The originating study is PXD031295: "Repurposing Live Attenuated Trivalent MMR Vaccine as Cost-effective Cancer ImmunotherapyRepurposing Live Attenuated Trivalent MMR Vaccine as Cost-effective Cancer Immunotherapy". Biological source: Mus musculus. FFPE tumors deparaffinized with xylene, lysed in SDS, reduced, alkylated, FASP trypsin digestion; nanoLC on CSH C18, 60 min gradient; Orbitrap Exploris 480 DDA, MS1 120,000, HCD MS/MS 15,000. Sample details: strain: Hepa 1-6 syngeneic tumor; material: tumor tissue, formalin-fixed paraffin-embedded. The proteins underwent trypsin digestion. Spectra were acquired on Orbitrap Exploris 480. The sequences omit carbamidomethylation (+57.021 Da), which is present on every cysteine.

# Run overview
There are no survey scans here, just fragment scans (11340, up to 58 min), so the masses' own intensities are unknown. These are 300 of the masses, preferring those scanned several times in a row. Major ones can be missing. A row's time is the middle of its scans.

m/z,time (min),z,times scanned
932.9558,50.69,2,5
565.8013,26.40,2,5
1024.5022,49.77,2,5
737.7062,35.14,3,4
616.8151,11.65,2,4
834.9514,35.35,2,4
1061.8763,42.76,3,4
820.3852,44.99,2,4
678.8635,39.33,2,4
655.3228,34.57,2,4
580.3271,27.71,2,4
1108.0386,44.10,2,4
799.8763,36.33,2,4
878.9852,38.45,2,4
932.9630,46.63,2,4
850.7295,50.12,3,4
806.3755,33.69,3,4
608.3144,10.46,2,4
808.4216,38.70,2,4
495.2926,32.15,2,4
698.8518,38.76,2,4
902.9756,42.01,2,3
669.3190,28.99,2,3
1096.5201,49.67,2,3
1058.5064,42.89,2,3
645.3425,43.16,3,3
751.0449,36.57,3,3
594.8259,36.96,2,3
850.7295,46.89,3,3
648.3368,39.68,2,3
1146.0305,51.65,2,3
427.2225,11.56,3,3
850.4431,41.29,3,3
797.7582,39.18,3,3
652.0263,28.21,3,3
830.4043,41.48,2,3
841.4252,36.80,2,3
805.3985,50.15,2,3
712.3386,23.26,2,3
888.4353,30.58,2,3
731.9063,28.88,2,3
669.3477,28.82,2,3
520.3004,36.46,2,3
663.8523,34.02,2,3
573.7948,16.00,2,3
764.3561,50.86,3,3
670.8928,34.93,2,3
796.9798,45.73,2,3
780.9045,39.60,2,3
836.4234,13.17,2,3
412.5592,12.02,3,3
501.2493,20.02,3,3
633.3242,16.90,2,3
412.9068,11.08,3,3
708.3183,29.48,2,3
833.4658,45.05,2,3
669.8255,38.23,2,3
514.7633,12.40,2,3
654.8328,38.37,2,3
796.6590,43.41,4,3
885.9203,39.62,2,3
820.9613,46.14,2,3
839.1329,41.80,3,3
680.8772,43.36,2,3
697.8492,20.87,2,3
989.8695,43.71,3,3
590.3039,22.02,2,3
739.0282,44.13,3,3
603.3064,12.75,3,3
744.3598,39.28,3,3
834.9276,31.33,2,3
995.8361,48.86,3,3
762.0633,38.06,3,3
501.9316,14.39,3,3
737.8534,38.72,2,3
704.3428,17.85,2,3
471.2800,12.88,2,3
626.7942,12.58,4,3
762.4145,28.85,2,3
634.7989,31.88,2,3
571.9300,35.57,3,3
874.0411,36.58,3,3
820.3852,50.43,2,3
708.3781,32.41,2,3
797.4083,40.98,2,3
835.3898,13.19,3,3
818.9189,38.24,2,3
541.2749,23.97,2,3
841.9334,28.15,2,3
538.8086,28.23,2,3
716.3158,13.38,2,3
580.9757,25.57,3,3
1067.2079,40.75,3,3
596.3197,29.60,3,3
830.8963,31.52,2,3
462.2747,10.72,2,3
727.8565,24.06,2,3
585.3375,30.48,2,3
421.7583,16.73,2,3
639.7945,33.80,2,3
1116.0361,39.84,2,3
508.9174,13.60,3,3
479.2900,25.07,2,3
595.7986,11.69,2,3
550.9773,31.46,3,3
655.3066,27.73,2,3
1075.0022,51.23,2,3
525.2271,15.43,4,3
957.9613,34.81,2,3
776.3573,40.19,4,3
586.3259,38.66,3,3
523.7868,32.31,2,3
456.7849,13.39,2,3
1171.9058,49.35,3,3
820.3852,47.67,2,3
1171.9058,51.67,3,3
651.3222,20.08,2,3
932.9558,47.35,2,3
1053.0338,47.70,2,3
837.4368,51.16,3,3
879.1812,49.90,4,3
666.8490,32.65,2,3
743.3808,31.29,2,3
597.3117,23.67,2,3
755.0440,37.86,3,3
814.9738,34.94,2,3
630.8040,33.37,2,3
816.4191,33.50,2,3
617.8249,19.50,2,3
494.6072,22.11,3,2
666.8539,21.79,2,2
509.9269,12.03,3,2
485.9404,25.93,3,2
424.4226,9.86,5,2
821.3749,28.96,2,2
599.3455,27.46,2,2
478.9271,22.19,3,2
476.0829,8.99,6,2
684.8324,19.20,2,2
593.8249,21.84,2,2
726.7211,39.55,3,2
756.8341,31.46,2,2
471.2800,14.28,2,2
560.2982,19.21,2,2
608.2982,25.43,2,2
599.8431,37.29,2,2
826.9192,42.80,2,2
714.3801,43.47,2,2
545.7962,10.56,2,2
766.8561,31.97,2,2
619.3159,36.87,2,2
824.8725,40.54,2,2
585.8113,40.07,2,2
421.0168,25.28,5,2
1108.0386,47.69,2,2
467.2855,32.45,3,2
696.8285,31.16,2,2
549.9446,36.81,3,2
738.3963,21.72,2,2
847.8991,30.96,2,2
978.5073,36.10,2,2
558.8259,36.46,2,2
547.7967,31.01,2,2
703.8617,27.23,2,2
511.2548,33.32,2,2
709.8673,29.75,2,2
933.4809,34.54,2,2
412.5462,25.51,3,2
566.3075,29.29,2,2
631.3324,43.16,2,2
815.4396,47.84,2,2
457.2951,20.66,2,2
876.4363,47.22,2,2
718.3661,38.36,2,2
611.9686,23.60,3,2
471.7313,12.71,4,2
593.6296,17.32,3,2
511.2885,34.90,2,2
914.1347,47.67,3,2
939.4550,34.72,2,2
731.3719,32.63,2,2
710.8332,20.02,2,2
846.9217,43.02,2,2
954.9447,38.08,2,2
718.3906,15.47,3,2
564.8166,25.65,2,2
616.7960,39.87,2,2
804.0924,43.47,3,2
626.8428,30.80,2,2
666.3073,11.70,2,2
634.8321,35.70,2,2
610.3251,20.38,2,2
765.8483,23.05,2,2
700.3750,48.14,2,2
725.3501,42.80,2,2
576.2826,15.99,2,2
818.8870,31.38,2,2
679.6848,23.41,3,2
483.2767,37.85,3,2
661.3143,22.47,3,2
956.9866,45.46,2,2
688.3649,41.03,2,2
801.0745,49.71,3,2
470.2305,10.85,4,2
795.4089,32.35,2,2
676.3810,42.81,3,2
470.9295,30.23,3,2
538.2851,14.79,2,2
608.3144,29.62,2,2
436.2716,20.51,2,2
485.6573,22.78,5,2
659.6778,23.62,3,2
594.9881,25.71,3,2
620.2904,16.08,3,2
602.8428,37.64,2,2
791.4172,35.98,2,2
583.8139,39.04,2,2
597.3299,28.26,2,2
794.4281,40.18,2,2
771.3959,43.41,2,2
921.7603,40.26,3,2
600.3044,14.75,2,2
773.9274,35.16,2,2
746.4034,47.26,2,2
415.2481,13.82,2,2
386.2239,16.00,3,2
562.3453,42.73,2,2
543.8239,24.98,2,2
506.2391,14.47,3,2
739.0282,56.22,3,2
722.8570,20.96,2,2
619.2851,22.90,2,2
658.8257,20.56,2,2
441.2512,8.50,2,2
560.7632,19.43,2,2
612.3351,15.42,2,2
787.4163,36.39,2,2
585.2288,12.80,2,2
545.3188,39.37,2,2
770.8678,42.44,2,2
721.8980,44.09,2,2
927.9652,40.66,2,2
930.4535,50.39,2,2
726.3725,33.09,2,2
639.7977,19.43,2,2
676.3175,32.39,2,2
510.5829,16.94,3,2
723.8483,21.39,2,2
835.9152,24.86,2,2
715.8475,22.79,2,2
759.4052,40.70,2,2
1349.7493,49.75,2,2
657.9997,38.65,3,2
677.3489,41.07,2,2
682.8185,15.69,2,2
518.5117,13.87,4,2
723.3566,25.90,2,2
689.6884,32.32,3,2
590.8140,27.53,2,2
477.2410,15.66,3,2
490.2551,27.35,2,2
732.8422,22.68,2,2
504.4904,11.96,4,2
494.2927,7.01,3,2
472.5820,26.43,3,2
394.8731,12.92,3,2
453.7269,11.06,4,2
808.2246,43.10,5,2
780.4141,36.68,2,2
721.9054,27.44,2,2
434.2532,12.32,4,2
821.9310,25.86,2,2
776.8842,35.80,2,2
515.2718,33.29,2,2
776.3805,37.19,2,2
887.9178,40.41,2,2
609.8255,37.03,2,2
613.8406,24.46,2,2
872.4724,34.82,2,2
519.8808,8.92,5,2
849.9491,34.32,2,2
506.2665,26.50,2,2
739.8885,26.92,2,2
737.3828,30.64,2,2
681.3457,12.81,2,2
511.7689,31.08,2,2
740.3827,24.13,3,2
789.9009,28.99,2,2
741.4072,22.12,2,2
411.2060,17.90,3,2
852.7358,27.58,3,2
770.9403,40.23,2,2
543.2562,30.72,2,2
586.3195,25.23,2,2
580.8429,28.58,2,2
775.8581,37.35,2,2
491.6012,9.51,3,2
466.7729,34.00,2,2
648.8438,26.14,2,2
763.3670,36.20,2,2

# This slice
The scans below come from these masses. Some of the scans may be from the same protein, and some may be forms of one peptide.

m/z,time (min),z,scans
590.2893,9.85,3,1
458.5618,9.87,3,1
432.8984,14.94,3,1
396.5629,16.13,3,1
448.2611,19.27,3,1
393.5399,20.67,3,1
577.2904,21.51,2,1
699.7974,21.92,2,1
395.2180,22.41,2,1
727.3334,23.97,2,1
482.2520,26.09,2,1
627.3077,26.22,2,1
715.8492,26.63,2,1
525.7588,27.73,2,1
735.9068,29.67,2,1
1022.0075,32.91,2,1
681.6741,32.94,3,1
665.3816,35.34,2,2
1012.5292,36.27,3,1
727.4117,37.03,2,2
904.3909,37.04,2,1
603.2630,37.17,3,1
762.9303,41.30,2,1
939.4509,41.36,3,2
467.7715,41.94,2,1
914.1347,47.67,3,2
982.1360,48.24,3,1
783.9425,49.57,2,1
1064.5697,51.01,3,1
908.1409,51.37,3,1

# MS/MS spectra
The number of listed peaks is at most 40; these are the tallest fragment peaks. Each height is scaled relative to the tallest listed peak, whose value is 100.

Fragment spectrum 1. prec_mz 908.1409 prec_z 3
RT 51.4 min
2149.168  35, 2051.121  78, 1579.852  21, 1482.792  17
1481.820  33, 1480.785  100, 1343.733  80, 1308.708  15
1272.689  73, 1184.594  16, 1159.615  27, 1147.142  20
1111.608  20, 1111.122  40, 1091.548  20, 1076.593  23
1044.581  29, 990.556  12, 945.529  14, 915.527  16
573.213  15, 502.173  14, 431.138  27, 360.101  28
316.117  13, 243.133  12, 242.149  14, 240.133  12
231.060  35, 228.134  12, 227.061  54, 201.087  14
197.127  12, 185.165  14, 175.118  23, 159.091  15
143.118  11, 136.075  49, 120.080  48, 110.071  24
Peak labels:
| m/z | ion |
|---|---|
| 175.118 | y1 |
| 1044.581 | y9 |
| 1159.615 | y10 |
| 1272.689 | y11 |
| 1343.733 | y12 |
| 1480.785 | y13 |
| 1579.852 | y14 |
| 990.556 | y18 2+ |
| 2051.121 | y19 |
| 1111.122 | y21 2+ |
| 231.060 | b2 |
| 360.101 | b3 |
| 431.138 | b4 |
| 502.173 | b5 |
| 573.213 | b6 |
| 201.087 | internal EA |
| 228.134 | internal LN |
| 242.149 | internal AAV |
| 243.133 | internal EL |
| 110.071 | Imm-H |
ID: DDEAAAVALSSLVHALDELNMVAIVR
Estimated probability: 99%

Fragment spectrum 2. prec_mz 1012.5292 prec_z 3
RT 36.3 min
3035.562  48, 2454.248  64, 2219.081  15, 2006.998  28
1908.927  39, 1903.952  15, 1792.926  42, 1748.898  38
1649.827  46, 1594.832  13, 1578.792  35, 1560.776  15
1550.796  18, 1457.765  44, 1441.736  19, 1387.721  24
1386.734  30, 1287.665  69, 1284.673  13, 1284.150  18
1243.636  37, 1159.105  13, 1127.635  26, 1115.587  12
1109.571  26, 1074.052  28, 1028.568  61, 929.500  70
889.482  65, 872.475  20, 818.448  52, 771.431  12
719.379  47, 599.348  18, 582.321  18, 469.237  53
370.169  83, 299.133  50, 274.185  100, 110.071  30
Peak labels:
| m/z | ion |
|---|---|
| 274.185 | y2 |
| 599.348 | y5 |
| 771.431 | y7 |
| 872.475 | y8 |
| 929.500 | y9 |
| 1028.568 | y10 |
| 1127.635 | y11 |
| 1287.665 | y12 |
| 1386.734 | y13 |
| 1457.765 | y14 |
| 1594.832 | y15 |
| 1792.926 | y17 |
| 1074.052 | y20 2+ |
| 1109.571 | y21 2+ |
| 1159.105 | y22 2+ |
| 2454.248 | y23 |
| 299.133 | b3 |
| 370.169 | b4 |
| 469.237 | b5 |
| 582.321 | b6 |
| 719.379 | b7 |
| 818.448 | b8 |
| 889.482 | b9 |
| 1115.587 | b11 |
| 1243.636 | b12 |
| 1441.736 | b14 |
| 1578.792 | b15 |
| 1649.827 | b16 |
| 1748.898 | b17 |
| 1908.927 | b18 |
| 1903.952 | y18-NH3 |
| 1560.776 | b15-H2O |
| 1550.796 | a15 |
| 3035.562 | precursor |
| 110.071 | Imm-H |
ID: [Acetyl]-AQGAVIHVAPEQPTHAVCVVGTATPLDVR
Estimated probability: 99%

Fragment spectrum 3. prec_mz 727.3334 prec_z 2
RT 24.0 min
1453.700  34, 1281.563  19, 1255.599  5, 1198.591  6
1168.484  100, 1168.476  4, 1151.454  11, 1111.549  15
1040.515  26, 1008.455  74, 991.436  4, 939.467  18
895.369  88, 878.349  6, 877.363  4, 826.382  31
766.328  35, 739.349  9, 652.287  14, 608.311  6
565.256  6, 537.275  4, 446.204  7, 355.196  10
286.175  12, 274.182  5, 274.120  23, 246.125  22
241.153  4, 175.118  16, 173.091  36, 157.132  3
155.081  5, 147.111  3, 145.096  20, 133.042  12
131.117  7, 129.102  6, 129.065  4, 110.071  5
Peak labels:
| m/z | ion |
|---|---|
| 175.118 | y1 |
| 565.256 | y4 |
| 652.287 | y5 |
| 766.328 | y6 |
| 895.369 | y7 |
| 1008.455 | y8 |
| 1168.484 | y9 |
| 1281.563 | y10 |
| 173.091 | b2 |
| 286.175 | b3 |
| 446.204 | b4 |
| 877.363 | y7-H2O |
| 878.349 | y7-NH3 |
| 991.436 | y8-NH3 |
| 1151.454 | y9-NH3 |
| 155.081 | b2-H2O |
| 145.096 | a2 |
| 246.125 | internal IC-CO |
| 274.120 | internal IC |
| 133.042 | Imm-C(cam) |
ID: TAICIENSCMVR
Estimated probability: 99%
Probably mixed in: AGAGSATLSMAYAGAR (2+, m/z 727.86): b2 129.065, y5 537.275, y6 608.311, y7 739.349, y8 826.382, y9 939.467, y10 1040.515, y11 1111.549, y13 1255.599

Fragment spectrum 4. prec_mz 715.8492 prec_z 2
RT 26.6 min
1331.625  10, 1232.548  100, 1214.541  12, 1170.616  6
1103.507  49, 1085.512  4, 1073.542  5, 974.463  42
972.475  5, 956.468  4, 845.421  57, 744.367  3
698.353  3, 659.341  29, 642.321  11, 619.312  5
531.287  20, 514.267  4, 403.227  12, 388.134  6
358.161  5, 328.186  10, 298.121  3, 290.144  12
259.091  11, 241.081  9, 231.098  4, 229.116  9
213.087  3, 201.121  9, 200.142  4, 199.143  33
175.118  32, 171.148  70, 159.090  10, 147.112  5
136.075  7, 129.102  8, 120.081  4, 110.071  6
Peak labels:
| m/z | ion |
|---|---|
| 175.118 | y1 |
| 290.144 | y2 |
| 403.227 | y3 |
| 531.287 | y4 |
| 659.341 | y5 |
| 845.421 | y6 |
| 974.463 | y7 |
| 1103.507 | y8 |
| 1232.548 | y9 |
| 1331.625 | y10 |
| 199.143 | b2 |
| 328.186 | b3 |
| 642.321 | y5-NH3 |
| 1214.541 | y9-H2O |
| 171.148 | a2 |
| 201.121 | internal VE-CO |
| 229.116 | internal VE |
| 231.098 | internal EE-CO |
| 241.081 | internal EE-H2O |
| 259.091 | internal EE |
| 358.161 | internal VEE |
| 388.134 | internal EEE |
| 159.090 | Imm-W |
ID: VVEEEWQQIDR
Estimated probability: 99%

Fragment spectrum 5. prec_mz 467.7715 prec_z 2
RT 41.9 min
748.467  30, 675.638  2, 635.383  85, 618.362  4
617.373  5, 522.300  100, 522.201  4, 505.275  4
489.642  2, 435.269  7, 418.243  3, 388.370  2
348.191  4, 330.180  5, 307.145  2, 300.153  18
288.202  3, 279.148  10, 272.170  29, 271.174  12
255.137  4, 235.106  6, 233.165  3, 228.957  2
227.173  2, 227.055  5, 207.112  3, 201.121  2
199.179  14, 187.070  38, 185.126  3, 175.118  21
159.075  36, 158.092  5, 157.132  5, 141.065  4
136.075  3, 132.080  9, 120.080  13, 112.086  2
Peak labels:
| m/z | ion |
|---|---|
| 175.118 | y1 |
| 288.202 | y2 |
| 435.269 | y3 |
| 522.300 | y4 |
| 635.383 | y5 |
| 748.467 | y6 |
| 187.070 | b2 |
| 300.153 | b3 |
| 158.092 | y1-NH3 |
| 271.174 | y2-NH3 |
| 418.243 | y3-NH3 |
| 505.275 | y4-NH3 |
| 617.373 | y5-H2O |
| 618.362 | y5-NH3 |
| 159.075 | a2 |
| 157.132 | internal AL-CO |
| 185.126 | internal AL |
| 199.179 | internal LI-CO |
| 201.121 | internal IS |
| 207.112 | internal SF-CO |
| 227.173 | internal LI |
| 235.106 | internal SF |
| 330.180 | internal ISF-H2O |
| 348.191 | internal ISF |
| 112.086 | Imm-R-NH3 |
| 120.080 | Imm-F |
ID: DALISFLR
Estimated probability: 99%

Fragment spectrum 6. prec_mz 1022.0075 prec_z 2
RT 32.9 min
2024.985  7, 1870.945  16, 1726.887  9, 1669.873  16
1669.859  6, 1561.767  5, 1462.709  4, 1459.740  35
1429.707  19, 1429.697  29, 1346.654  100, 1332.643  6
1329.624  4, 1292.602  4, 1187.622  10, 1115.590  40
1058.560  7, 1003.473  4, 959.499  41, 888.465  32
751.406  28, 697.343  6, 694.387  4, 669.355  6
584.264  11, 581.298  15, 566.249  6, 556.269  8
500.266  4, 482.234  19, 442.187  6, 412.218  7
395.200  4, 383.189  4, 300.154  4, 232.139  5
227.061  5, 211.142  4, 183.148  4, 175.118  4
Peak labels:
| m/z | ion |
|---|---|
| 175.118 | y1 |
| 232.139 | y2 |
| 395.200 | y3 |
| 482.234 | y4 |
| 581.298 | y5 |
| 694.387 | y6 |
| 751.406 | y7 |
| 888.465 | y8 |
| 959.499 | y9 |
| 1058.560 | y10 |
| 1115.590 | y11 |
| 1346.654 | y13 |
| 1459.740 | y14 |
| 1669.873 | y16 |
| 1726.887 | y17 |
| 1870.945 | y19 |
| 584.264 | b7 |
| 697.343 | b8 |
| 1292.602 | b14 |
| 1462.709 | b16 |
| 1561.767 | b17 |
| 1329.624 | y13-NH3 |
| 566.249 | b7-H2O |
| 556.269 | a7 |
| 669.355 | a8 |
| 183.148 | internal PL-CO |
| 211.142 | internal PL |
ID: GDSGGPLLCAGVAHGIVSYGR
Estimated probability: 99%

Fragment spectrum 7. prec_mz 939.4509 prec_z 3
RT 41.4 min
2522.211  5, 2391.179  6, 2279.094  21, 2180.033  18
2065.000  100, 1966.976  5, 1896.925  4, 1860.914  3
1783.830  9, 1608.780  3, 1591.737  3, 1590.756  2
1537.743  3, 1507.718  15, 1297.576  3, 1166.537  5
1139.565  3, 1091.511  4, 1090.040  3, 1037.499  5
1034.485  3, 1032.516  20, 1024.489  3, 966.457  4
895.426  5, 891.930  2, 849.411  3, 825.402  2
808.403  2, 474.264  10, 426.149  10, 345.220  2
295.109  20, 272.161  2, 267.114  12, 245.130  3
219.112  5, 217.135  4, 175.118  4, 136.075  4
Peak labels:
| m/z | ion |
|---|---|
| 175.118 | y1 |
| 345.220 | y3 |
| 474.264 | y4 |
| 849.411 | y7 |
| 1537.743 | y14 |
| 1608.780 | y15 |
| 891.930 | y17 2+ |
| 1966.976 | y19 |
| 1032.516 | y20 2+ |
| 1090.040 | y21 2+ |
| 1139.565 | y22 2+ |
| 2391.179 | y23 |
| 2522.211 | y24 |
| 295.109 | b2 |
| 426.149 | b3 |
| 1034.485 | b9 |
| 2065.000 | b20 |
| 1590.756 | y15-H2O |
| 1591.737 | y15-NH3 |
| 1024.489 | b20-NH3 2+ |
| 267.114 | a2 |
| 217.135 | internal MI-CO |
| 245.130 | internal MI |
| 272.161 | internal AIS |
| 136.075 | Imm-Y |
ID: YMMIVDPAISSAGPAGSYRPYDEGLR
Estimated probability: 99%

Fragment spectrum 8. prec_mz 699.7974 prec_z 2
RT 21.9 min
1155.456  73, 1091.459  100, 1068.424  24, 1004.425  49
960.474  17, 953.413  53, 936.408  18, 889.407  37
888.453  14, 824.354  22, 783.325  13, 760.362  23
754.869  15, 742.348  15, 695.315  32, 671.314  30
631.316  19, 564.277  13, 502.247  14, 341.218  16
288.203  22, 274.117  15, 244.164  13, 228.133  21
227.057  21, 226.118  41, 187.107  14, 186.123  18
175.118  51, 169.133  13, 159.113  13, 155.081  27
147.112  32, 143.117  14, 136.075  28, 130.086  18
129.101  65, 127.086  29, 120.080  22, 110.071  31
Peak labels:
| m/z | ion |
|---|---|
| 175.118 | y1 |
| 288.203 | y2 |
| 564.277 | y4 |
| 695.315 | y5 |
| 824.354 | y6 |
| 953.413 | y7 |
| 1068.424 | y8 |
| 1155.456 | y9 |
| 631.316 | y5-CH4SO |
| 760.362 | y6-CH4SO |
| 889.407 | y7-CH4SO |
| 1004.425 | y8-CH4SO |
| 1091.459 | y9-CH4SO |
| 226.118 | b3-H2O |
ID: GSVSDEEMM[Oxidation]ELR
Estimated probability: 95%
Could also be: GSVSDEEM[Oxidation]MELR - 5%
The site of the modification is ambiguous.

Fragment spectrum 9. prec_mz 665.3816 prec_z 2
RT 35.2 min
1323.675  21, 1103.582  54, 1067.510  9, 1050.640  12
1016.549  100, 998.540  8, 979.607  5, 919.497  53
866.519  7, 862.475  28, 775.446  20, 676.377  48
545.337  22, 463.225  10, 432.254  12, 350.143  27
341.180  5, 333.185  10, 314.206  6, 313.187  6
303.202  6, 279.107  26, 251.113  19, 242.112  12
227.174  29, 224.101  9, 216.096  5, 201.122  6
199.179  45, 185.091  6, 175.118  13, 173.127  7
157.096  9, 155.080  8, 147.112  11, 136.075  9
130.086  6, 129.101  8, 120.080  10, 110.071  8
Peak labels:
| m/z | ion |
|---|---|
| 175.118 | y1 |
| 333.185 | y3 |
| 432.254 | y4 |
| 545.337 | y5 |
| 676.377 | y6 |
| 775.446 | y7 |
| 862.475 | y8 |
| 919.497 | y9 |
| 1016.549 | y10 |
| 1103.582 | y11 |
| 227.174 | b2 |
| 314.206 | b3 |
| 998.540 | y10-H2O |
| 199.179 | a2 |
| 155.080 | internal PG |
| 157.096 | internal SP-CO |
| 173.127 | internal LS-CO |
| 185.091 | internal SP |
| 201.122 | internal LS |
| 224.101 | internal SPG-H2O |
| 242.112 | internal SPG |
| 341.180 | internal PGSV |
ID: LLSPGSVMLVSAR
Estimated probability: 99%

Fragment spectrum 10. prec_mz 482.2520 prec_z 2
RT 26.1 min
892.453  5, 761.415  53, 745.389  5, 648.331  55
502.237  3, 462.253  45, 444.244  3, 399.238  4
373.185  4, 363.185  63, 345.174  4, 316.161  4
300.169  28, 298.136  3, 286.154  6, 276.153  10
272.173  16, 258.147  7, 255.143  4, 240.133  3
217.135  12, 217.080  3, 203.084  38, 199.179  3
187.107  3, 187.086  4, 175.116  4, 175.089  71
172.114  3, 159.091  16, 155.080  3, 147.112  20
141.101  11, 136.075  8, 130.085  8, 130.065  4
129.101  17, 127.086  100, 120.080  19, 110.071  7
Peak labels:
| m/z | ion |
|---|---|
| 147.112 | y1 |
| 276.153 | y2 |
| 363.185 | y3 |
| 462.253 | y4 |
| 648.331 | y5 |
| 761.415 | y6 |
| 892.453 | y7 |
| 203.084 | b2 |
| 129.101 | y1-H2O |
| 130.085 | y1-NH3 |
| 345.174 | y3-H2O |
| 444.244 | y4-H2O |
| 175.089 | a2 |
| 187.107 | internal VS |
| 217.080 | internal SE |
| 272.173 | internal LW-CO |
| 286.154 | internal WV |
| 300.169 | internal LW |
| 373.185 | internal WVS |
| 399.238 | internal LWV |
| 159.091 | Imm-W |
ID: AMLWVSEK
Estimated probability: 99%

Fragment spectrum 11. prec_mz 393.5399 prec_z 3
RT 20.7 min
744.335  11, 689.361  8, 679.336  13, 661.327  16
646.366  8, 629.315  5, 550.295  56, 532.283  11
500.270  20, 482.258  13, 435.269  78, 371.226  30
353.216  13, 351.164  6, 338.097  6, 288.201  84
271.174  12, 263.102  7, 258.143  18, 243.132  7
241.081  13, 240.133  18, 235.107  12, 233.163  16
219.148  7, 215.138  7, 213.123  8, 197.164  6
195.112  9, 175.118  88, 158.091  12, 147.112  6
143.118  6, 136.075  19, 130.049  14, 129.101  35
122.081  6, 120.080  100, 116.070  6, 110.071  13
Peak labels:
| m/z | ion |
|---|---|
| 175.118 | y1 |
| 288.201 | y2 |
| 435.269 | y3 |
| 550.295 | y4 |
| 679.336 | y5 |
| 258.143 | b2 |
| 371.226 | b3 |
| 500.270 | b4 |
| 629.315 | b5 |
| 744.335 | b6 |
| 158.091 | y1-NH3 |
| 271.174 | y2-NH3 |
| 532.283 | y4-H2O |
| 661.327 | y5-H2O |
| 240.133 | b2-H2O |
| 353.216 | b3-H2O |
| 482.258 | b4-H2O |
| 215.138 | internal EL-CO |
| 235.107 | internal DF-CO |
| 243.132 | internal EL |
| 263.102 | internal DF |
| 120.080 | Imm-F |
ID: KELEEDFIR
Estimated probability: 99%

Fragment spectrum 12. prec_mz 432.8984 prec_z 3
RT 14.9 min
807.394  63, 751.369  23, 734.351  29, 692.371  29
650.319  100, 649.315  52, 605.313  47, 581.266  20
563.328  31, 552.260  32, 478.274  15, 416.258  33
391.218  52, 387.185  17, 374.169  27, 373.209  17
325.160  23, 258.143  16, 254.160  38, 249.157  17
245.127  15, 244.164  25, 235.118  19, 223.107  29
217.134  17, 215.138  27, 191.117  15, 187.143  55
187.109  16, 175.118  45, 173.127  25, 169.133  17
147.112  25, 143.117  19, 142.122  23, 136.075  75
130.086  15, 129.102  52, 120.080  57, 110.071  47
Peak labels:
| m/z | ion |
|---|---|
| 175.118 | y1 |
| 416.258 | y3 |
| 563.328 | y4 |
| 692.371 | y5 |
| 807.394 | y6 |
| 254.160 | b2 |
| 391.218 | b3 |
| 605.313 | b5 |
| 734.351 | b6 |
| 373.209 | b3-H2O |
| 187.109 | b3-H2O 2+ |
| 110.071 | Imm-H |
| 120.080 | Imm-F |
ID: RPHVDEFLQR
Estimated probability: 99%

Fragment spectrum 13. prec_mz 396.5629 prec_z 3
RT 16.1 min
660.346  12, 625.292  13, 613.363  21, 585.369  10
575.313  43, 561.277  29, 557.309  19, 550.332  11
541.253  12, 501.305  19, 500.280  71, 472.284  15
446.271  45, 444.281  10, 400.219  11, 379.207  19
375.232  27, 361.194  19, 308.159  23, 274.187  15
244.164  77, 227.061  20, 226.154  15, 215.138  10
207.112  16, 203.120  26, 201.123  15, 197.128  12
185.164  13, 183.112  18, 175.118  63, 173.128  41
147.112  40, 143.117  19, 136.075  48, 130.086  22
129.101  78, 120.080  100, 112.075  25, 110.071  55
Peak labels:
| m/z | ion |
|---|---|
| 175.118 | y1 |
| 274.187 | y2 |
| 375.232 | y3 |
| 446.271 | y4 |
| 575.313 | y5 |
| 500.280 | b4 |
| 613.363 | b5 |
| 557.309 | y5-H2O |
| 400.219 | y7-H2O 2+ |
| 472.284 | a4 |
| 585.369 | a5 |
ID: RLTELEATVR
Estimated probability: 99%

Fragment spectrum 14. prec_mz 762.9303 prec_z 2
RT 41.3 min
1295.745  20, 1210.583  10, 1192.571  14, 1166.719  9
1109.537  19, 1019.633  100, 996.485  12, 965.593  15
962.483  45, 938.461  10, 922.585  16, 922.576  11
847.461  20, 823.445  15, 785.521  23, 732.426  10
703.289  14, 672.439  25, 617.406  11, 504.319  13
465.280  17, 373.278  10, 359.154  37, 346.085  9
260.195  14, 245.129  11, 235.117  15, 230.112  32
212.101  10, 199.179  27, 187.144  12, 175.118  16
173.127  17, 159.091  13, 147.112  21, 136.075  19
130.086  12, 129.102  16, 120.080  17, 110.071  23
Peak labels:
| m/z | ion |
|---|---|
| 175.118 | y1 |
| 672.439 | y6 |
| 785.521 | y7 |
| 922.585 | y8 |
| 1019.633 | y9 |
| 1166.719 | y10 |
| 1295.745 | y11 |
| 230.112 | b2 |
| 359.154 | b3 |
| 212.101 | b2-H2O |
| 235.117 | internal PH |
| 245.129 | internal FP |
| 110.071 | Imm-H |
| 120.080 | Imm-F |
ID: TQEFPHILTLIGR
Estimated probability: 99%
Probably mixed in: IITHPNFNGNTLDNDIMLIK (3+, m/z 761.73): y1 147.112, y2 260.195, y3 373.278, b4 465.280, y4 504.319, y5 617.406, y6 732.426, b7 823.445

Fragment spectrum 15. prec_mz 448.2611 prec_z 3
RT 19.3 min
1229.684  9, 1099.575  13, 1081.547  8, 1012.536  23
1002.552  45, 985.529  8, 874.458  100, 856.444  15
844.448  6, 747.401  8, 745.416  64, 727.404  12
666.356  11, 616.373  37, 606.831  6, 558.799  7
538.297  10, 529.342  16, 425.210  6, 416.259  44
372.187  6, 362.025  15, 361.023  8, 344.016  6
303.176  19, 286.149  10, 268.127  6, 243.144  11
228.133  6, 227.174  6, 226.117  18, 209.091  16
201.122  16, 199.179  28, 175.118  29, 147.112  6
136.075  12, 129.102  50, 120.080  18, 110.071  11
Peak labels:
| m/z | ion |
|---|---|
| 175.118 | y1 |
| 303.176 | y2 |
| 416.259 | y3 |
| 529.342 | y4 |
| 616.373 | y5 |
| 745.416 | y6 |
| 874.458 | y7 |
| 1002.552 | y8 |
| 558.799 | y9 2+ |
| 1229.684 | y10 |
| 227.174 | b2 |
| 286.149 | y2-NH3 |
| 856.444 | y7-H2O |
| 985.529 | y8-NH3 |
| 1099.575 | y9-NH3 |
| 606.831 | y10-NH3 2+ |
| 199.179 | a2 |
| 201.122 | internal SL |
| 228.133 | internal LN |
| 243.144 | internal NK |
| 372.187 | internal NKE |
ID: ILNKEESLLQR
Estimated probability: 99%

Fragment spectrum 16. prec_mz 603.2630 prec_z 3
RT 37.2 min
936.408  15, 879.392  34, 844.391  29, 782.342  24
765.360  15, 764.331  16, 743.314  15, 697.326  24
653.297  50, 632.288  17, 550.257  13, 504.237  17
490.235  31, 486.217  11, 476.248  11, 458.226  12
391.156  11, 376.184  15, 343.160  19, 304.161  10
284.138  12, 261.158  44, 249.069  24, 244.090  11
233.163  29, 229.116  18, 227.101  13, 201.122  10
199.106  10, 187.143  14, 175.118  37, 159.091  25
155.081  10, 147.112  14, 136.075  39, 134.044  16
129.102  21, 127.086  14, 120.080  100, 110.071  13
Peak labels:
| m/z | ion |
|---|---|
| 175.118 | y1 |
| 304.161 | y2 |
| 490.235 | y3 |
| 653.297 | y4 |
| 782.342 | y5 |
| 879.392 | y6 |
| 936.408 | y7 |
| 486.217 | b4 |
| 743.314 | b6 |
| 764.331 | y5-H2O |
| 136.075 | Imm-Y |
| 159.091 | Imm-W |
ID: APWMEQEGPEYWER
Estimated probability: 99%

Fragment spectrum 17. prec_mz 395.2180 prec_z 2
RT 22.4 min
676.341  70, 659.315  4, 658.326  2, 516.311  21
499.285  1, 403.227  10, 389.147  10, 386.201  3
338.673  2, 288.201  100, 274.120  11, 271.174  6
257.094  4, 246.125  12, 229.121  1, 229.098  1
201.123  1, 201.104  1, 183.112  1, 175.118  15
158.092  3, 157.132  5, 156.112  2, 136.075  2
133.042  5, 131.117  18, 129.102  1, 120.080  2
Peak labels:
| m/z | ion |
|---|---|
| 175.118 | y1 |
| 288.201 | y2 |
| 516.311 | y4 |
| 274.120 | b3 |
| 158.092 | y1-NH3 |
| 271.174 | y2-NH3 |
| 499.285 | y4-NH3 |
| 246.125 | a3 |
ID: AAMEVLR
Estimated probability: 90%

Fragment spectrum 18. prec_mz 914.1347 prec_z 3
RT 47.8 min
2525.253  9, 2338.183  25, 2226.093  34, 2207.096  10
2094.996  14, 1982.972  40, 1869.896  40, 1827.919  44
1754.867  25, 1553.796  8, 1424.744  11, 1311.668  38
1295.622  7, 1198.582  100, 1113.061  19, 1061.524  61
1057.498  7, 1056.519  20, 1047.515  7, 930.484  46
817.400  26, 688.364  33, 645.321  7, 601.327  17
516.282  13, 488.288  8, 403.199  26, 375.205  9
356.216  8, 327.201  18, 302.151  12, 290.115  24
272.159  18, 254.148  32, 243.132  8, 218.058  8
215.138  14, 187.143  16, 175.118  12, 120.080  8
Peak labels:
| m/z | ion |
|---|---|
| 175.118 | y1 |
| 601.327 | y5 |
| 688.364 | y6 |
| 817.400 | y7 |
| 930.484 | y8 |
| 1061.524 | y9 |
| 1198.582 | y10 |
| 1311.668 | y11 |
| 1424.744 | y12 |
| 1553.796 | y13 |
| 1754.867 | y15 |
| 1869.896 | y16 |
| 1982.972 | y17 |
| 1056.519 | y18 2+ |
| 1113.061 | y19 2+ |
| 2338.183 | y20 |
| 215.138 | b2 |
| 272.159 | b3 |
| 403.199 | b4 |
| 516.282 | b5 |
| 2094.996 | y18-NH3 |
| 1047.515 | y18-H2O 2+ |
| 2207.096 | y19-H2O |
| 254.148 | b3-H2O |
| 187.143 | a2 |
| 375.205 | a4 |
| 488.288 | a5 |
| 243.132 | internal LE |
| 290.115 | internal TGM |
| 302.151 | internal GML |
| 356.216 | internal LLE |
ID: ITGMLLEIDNSELLHMLESPESLR
Estimated probability: 99%

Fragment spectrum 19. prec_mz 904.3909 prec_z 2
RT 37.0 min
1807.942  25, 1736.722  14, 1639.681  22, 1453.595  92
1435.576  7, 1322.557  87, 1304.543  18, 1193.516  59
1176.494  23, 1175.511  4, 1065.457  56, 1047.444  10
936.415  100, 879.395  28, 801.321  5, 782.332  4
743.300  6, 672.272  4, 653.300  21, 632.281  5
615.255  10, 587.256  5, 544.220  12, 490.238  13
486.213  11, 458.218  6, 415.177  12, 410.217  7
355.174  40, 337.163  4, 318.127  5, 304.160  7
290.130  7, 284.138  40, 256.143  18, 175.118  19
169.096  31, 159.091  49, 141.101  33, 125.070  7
Same neutral mass as scan 16, at another charge and at about the same time. The peaks in common include scan 16's b4, y1, y2, y3, y4, y6 and y7.
Peak labels:
| m/z | ion |
|---|---|
| 175.118 | y1 |
| 304.160 | y2 |
| 490.238 | y3 |
| 653.300 | y4 |
| 879.395 | y6 |
| 936.415 | y7 |
| 1065.457 | y8 |
| 1193.516 | y9 |
| 1322.557 | y10 |
| 1453.595 | y11 |
| 1639.681 | y12 |
| 1736.722 | y13 |
| 169.096 | b2 |
| 355.174 | b3 |
| 486.213 | b4 |
| 615.255 | b5 |
| 1047.444 | y8-H2O |
| 1175.511 | y9-H2O |
| 1176.494 | y9-NH3 |
| 1304.543 | y10-H2O |
| 1435.576 | y11-H2O |
| 337.163 | b3-H2O |
| 141.101 | a2 |
| 458.218 | a4 |
| 256.143 | internal PW-CO |
| 284.138 | internal PW |
| 290.130 | internal WM-CO |
| 318.127 | internal WM |
| 415.177 | internal PWM |
| 544.220 | internal PWME |
| 672.272 | internal PWMEQ |
| 801.321 | internal PWMEQE |
| 159.091 | Imm-W |
ID: APWMEQEGPEYWER
Estimated probability: 99%

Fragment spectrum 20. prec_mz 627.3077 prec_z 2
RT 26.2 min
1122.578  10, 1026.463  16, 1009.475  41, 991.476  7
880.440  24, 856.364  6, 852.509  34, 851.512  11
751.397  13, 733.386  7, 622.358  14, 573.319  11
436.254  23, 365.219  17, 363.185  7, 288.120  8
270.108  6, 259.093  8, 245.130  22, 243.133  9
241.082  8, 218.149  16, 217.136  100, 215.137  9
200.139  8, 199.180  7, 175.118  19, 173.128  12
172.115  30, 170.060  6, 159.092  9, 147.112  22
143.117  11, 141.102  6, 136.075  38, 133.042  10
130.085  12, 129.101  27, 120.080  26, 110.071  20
Peak labels:
| m/z | ion |
|---|---|
| 147.112 | y1 |
| 218.149 | y2 |
| 365.219 | y3 |
| 436.254 | y4 |
| 622.358 | y6 |
| 751.397 | y7 |
| 880.440 | y8 |
| 1009.475 | y9 |
| 1122.578 | y10 |
| 245.130 | b2 |
| 129.101 | y1-H2O |
| 130.085 | y1-NH3 |
| 200.139 | y2-H2O |
| 733.386 | y7-H2O |
| 991.476 | y9-H2O |
| 217.136 | a2 |
| 215.137 | internal LE-CO |
| 241.082 | internal EE-H2O |
| 243.133 | internal LE |
| 259.093 | internal EE |
| 120.080 | Imm-F |
ID: MLEEESVAFAK
Estimated probability: 99%

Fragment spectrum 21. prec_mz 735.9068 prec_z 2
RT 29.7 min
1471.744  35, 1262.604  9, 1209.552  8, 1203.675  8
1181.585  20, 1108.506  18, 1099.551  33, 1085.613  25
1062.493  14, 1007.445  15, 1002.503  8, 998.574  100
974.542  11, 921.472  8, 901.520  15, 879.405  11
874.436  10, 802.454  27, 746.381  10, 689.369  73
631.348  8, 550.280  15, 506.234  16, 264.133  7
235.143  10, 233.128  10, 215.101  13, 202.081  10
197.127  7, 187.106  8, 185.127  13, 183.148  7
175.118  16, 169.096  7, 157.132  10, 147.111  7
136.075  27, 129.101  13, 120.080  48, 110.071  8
Peak labels:
| m/z | ion |
|---|---|
| 175.118 | y1 |
| 689.369 | y6 |
| 802.454 | y7 |
| 901.520 | y8 |
| 998.574 | y9 |
| 1085.613 | y10 |
| 185.127 | b2 |
| 157.132 | a2 |
| 197.127 | internal PV |
| 202.081 | internal SN |
| 120.080 | Imm-F |
ID: LASNSPVLPQAFAR
Estimated probability: 99%

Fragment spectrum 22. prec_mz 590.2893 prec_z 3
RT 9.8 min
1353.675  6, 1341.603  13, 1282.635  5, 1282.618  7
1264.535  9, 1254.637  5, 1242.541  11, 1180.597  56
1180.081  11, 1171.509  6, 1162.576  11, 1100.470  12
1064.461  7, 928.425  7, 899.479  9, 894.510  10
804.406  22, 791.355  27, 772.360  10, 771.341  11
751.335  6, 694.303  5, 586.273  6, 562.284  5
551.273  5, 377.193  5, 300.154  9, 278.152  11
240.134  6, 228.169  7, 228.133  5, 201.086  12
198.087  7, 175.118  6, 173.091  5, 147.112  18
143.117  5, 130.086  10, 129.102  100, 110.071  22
Peak labels:
| m/z | ion |
|---|---|
| 147.112 | y1 |
| 278.152 | y2 |
| 694.303 | y6 |
| 791.355 | y7 |
| 928.425 | y8 |
| 1100.470 | y10 |
| 1171.509 | y11 |
| 1242.541 | y12 |
| 1341.603 | y13 |
| 771.341 | y15 2+ |
| 228.169 | b2 |
| 129.102 | y1-H2O |
| 130.086 | y1-NH3 |
| 300.154 | internal AEV |
| 110.071 | Imm-H |
ID: VKAEVAAGDHPTDAEMK
Estimated probability: 99%

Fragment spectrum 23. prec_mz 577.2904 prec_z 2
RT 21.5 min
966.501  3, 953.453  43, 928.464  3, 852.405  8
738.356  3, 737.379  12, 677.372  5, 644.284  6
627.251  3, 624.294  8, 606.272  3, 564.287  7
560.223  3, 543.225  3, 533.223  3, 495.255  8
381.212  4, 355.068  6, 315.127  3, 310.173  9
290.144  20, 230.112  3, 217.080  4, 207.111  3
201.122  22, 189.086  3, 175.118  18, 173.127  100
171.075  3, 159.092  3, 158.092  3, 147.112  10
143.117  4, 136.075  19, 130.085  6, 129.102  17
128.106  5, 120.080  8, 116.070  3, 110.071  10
Peak labels:
| m/z | ion |
|---|---|
| 147.112 | y1 |
| 310.173 | y2 |
| 381.212 | y3 |
| 495.255 | y4 |
| 624.294 | y5 |
| 737.379 | y6 |
| 852.405 | y7 |
| 953.453 | y8 |
| 201.122 | b2 |
| 129.102 | y1-H2O |
| 130.085 | y1-NH3 |
| 173.127 | a2 |
| 189.086 | internal TD-CO |
| 217.080 | internal TD |
| 315.127 | internal ENA |
| 136.075 | Imm-Y |
ID: TVTDLENAYK
Estimated probability: 99%

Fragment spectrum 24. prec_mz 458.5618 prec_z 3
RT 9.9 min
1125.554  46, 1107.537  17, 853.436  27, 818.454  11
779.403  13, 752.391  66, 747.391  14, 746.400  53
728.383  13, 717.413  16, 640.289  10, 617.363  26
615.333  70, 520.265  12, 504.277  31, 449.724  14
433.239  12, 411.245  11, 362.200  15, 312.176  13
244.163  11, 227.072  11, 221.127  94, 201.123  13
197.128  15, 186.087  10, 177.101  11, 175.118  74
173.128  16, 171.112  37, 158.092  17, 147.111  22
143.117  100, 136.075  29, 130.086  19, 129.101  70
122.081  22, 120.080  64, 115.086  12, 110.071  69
Peak labels:
| m/z | ion |
|---|---|
| 175.118 | y1 |
| 312.176 | y2 |
| 411.245 | y3 |
| 615.333 | y5 |
| 752.391 | y6 |
| 853.436 | y7 |
| 1125.554 | y10 |
| 158.092 | y1-NH3 |
| 1107.537 | y10-H2O |
| 221.127 | a2 |
| 186.087 | internal GQ |
| 110.071 | Imm-H |
| 120.080 | Imm-F |
ID: TFSGQTHGFVHR
Estimated probability: 99%
Probably mixed in: AVELAANTK (2+, m/z 458.76): y1 147.111, b2 171.112, y3 362.200, y4 433.239, y5 504.277, y7 746.400

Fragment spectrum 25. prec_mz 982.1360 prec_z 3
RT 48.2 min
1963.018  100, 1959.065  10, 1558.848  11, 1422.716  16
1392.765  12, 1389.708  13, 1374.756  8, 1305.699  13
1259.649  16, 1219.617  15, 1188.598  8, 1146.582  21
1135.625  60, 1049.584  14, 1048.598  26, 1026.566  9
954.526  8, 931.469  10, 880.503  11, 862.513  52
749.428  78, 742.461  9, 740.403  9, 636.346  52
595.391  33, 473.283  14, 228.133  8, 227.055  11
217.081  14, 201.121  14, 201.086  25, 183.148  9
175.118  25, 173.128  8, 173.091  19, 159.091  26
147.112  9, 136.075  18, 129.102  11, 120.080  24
Peak labels:
| m/z | ion |
|---|---|
| 175.118 | y1 |
| 473.283 | y4 |
| 636.346 | y5 |
| 749.428 | y6 |
| 862.513 | y7 |
| 1048.598 | y8 |
| 1135.625 | y9 |
| 1392.765 | y12 |
| 201.086 | b2 |
| 1374.756 | y12-H2O |
| 173.091 | a2 |
| 173.128 | internal LS-CO |
| 201.121 | internal LS |
| 217.081 | internal DT |
| 228.133 | internal NL |
| 120.080 | Imm-F |
| 136.075 | Imm-Y |
| 159.091 | Imm-W |
ID: AEADTFMFGGHDTTASGLSWILYNLAR
Estimated probability: 90%

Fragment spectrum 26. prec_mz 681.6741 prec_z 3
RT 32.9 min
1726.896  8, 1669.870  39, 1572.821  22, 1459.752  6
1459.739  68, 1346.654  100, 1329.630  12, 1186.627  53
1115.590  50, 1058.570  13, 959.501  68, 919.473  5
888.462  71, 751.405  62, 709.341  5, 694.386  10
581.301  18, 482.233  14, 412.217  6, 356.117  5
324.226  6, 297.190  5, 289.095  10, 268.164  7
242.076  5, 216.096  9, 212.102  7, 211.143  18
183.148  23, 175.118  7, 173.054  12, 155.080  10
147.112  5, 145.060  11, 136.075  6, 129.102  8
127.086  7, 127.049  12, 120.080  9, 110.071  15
Same neutral mass as scan 6, in a different charge state and at about the same time. The peaks in common include that scan's y8, y9, y10, y11, y13, y14, y16 and y17.
Peak labels:
| m/z | ion |
|---|---|
| 175.118 | y1 |
| 482.233 | y4 |
| 581.301 | y5 |
| 694.386 | y6 |
| 751.405 | y7 |
| 888.462 | y8 |
| 959.501 | y9 |
| 1058.570 | y10 |
| 1115.590 | y11 |
| 1186.627 | y12 |
| 1346.654 | y13 |
| 1459.752 | y14 |
| 1572.821 | y15 |
| 1669.870 | y16 |
| 1726.896 | y17 |
| 173.054 | b2 |
| 1329.630 | y13-NH3 |
| 242.076 | b3-H2O |
| 356.117 | b5-H2O |
| 145.060 | a2 |
| 127.086 | internal GP-CO |
| 155.080 | internal GP |
| 183.148 | internal PL-CO |
| 211.143 | internal PL |
| 212.102 | internal GGP |
| 268.164 | internal GPL |
| 289.095 | internal CAG |
| 324.226 | internal PLL |
| 110.071 | Imm-H |
| 136.075 | Imm-Y |
ID: GDSGGPLLCAGVAHGIVSYGR
Estimated probability: 99%

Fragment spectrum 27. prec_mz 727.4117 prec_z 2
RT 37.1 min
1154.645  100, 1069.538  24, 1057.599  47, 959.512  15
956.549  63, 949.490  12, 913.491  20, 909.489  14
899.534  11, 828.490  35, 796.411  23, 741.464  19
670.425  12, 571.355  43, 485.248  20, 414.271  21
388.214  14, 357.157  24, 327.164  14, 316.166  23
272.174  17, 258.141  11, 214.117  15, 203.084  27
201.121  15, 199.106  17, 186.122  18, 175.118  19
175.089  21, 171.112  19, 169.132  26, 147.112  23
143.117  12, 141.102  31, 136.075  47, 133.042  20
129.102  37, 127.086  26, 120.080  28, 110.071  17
Peak labels:
| m/z | ion |
|---|---|
| 175.118 | y1 |
| 571.355 | y5 |
| 670.425 | y6 |
| 741.464 | y7 |
| 828.490 | y8 |
| 899.534 | y9 |
| 956.549 | y10 |
| 1057.599 | y11 |
| 1154.645 | y12 |
| 272.174 | a2 |
| 327.164 | internal PTGA |
ID: LWPTGASAVPLVSR
Estimated probability: 99%

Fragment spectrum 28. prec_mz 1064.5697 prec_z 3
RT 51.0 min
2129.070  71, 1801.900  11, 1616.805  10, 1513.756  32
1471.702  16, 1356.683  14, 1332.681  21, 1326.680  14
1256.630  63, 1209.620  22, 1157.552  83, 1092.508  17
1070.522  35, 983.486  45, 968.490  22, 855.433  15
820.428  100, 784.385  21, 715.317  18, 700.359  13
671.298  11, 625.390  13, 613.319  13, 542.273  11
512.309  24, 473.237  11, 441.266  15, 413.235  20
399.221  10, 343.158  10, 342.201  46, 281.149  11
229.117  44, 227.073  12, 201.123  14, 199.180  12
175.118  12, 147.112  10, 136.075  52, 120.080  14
Peak labels:
| m/z | ion |
|---|---|
| 175.118 | y1 |
| 820.428 | y8 |
| 983.486 | y9 |
| 1070.522 | y10 |
| 1157.552 | y11 |
| 1256.630 | y12 |
| 1513.756 | y15 |
| 229.117 | b2 |
| 671.298 | b6 |
| 784.385 | b7 |
| 968.490 | b9 |
| 201.123 | a2 |
| 120.080 | Imm-F |
| 136.075 | Imm-Y |
ID: IDANQELLAIGLTNVLGSLVSSYPVTGSFGR
Estimated probability: 90%

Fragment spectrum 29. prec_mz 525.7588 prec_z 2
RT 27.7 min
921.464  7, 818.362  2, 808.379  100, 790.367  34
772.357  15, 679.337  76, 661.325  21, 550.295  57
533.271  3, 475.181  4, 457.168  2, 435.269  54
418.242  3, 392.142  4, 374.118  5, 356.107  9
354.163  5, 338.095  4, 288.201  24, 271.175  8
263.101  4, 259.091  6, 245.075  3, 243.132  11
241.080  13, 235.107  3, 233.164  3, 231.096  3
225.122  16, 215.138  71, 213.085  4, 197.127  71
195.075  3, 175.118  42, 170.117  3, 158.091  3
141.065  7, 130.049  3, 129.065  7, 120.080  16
Compared with scan 11, this peptide measures about 128.09 Da lighter. The peaks in common include that scan's y1, y2, y3, y4 and y5. Moved by the same mass: scan 11's b3 to 243.132 (b2 here).
Peak labels:
| m/z | ion |
|---|---|
| 175.118 | y1 |
| 288.201 | y2 |
| 435.269 | y3 |
| 550.295 | y4 |
| 679.337 | y5 |
| 808.379 | y6 |
| 921.464 | y7 |
| 243.132 | b2 |
| 158.091 | y1-NH3 |
| 271.175 | y2-NH3 |
| 418.242 | y3-NH3 |
| 533.271 | y4-NH3 |
| 661.325 | y5-H2O |
| 790.367 | y6-H2O |
| 225.122 | b2-H2O |
| 354.163 | b3-H2O |
| 215.138 | a2 |
| 231.096 | internal EE-CO |
| 235.107 | internal DF-CO |
| 241.080 | internal EE-H2O |
| 245.075 | internal ED |
| 259.091 | internal EE |
| 263.101 | internal DF |
| 356.107 | internal EED-H2O |
| 374.118 | internal EED |
| 392.142 | internal EDF |
| 120.080 | Imm-F |
ID: ELEEDFIR
Estimated probability: 99%

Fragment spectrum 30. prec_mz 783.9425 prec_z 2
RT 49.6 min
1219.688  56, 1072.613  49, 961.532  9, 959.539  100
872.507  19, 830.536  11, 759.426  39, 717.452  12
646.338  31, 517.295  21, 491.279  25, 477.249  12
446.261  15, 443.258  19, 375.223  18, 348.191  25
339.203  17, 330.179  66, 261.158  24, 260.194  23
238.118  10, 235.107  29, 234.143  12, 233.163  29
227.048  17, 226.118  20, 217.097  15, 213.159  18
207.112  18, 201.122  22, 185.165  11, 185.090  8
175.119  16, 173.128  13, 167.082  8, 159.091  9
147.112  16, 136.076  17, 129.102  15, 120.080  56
Peak labels:
| m/z | ion |
|---|---|
| 147.112 | y1 |
| 260.194 | y2 |
| 375.223 | y3 |
| 446.261 | y4 |
| 517.295 | y5 |
| 646.338 | y6 |
| 759.426 | y7 |
| 872.507 | y8 |
| 959.539 | y9 |
| 1072.613 | y10 |
| 1219.688 | y11 |
| 235.107 | b2 |
| 348.191 | b3 |
| 129.102 | y1-H2O |
| 217.097 | b2-H2O |
| 330.179 | b3-H2O |
| 477.249 | b4-H2O |
| 207.112 | a2 |
| 173.128 | internal SI-CO |
| 201.122 | internal SI |
| 233.163 | internal IF-CO |
| 261.158 | internal IF |
| 120.080 | Imm-F |
ID: FSIFLSLLEAADLK
Estimated probability: 99%

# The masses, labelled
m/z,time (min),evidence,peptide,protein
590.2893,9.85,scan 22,VKAEVAAGDHPTDAEMK,Fkbp4
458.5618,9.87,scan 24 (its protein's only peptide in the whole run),TFSGQTHGFVHR,Cmbl (rests on one peptide)
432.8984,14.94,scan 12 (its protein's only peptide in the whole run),RPHVDEFLQR,Ctdsp1 (or a close relative) (rests on one peptide)
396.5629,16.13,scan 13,RLTELEATVR,Dctn2
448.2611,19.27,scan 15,ILNKEESLLQR,H2-DMb1
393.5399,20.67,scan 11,KELEEDFIR,Cotl1
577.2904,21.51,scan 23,TVTDLENAYK,Hexb
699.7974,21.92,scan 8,GSVSDEEMM[Oxidation]ELR (site uncertain),Lcp1
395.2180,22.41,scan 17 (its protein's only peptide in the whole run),AAMEVLR,"Predicted gene, 49416 (A0A087WRC2) (rests on one peptide)"
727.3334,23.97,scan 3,TAICIENSCMVR,Postn
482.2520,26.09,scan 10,AMLWVSEK,Pfkl
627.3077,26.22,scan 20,MLEEESVAFAK,Septin10
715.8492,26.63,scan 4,VVEEEWQQIDR,Tmpo
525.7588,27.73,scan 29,ELEEDFIR,Cotl1
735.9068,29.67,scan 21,LASNSPVLPQAFAR,Psmd9
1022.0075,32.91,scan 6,GDSGGPLLCAGVAHGIVSYGR,Mcpt4
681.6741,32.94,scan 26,GDSGGPLLCAGVAHGIVSYGR,Mcpt4
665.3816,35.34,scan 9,LLSPGSVMLVSAR,Spr
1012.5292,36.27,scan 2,[Acetyl]-AQGAVIHVAPEQPTHAVCVVGTATPLDVR,Padi4
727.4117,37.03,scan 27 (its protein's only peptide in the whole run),LWPTGASAVPLVSR,Ripk3 (rests on one peptide)
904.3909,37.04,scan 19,APWMEQEGPEYWER,H2-D1 (or a close relative)
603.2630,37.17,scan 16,APWMEQEGPEYWER,H2-D1 (or a close relative)
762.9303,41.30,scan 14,TQEFPHILTLIGR,Erap1
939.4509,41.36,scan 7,YMMIVDPAISSAGPAGSYRPYDEGLR,Gaa
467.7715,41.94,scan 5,DALISFLR,Npl
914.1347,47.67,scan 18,ITGMLLEIDNSELLHMLESPESLR,Pabpc1
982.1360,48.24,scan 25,AEADTFMFGGHDTTASGLSWILYNLAR,Cyp4f3
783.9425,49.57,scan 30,FSIFLSLLEAADLK,Postn
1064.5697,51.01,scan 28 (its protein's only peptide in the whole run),IDANQELLAIGLTNVLGSLVSSYPVTGSFGR,Slc26a11 (rests on one peptide)
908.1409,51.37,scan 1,DDEAAAVALSSLVHALDELNMVAIVR,Xrcc5

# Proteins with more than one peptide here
- Scans 3 and 30: 2 peptides of Periostin (Postn, Q62009). These scans cover residues 466-477 and 511-524 of its 838 residues.
- Scans 11 and 29: 2 peptides of Coactosin-like protein (Cotl1, Q9CQI6). These scans cover residues 118-126 of its 142 residues.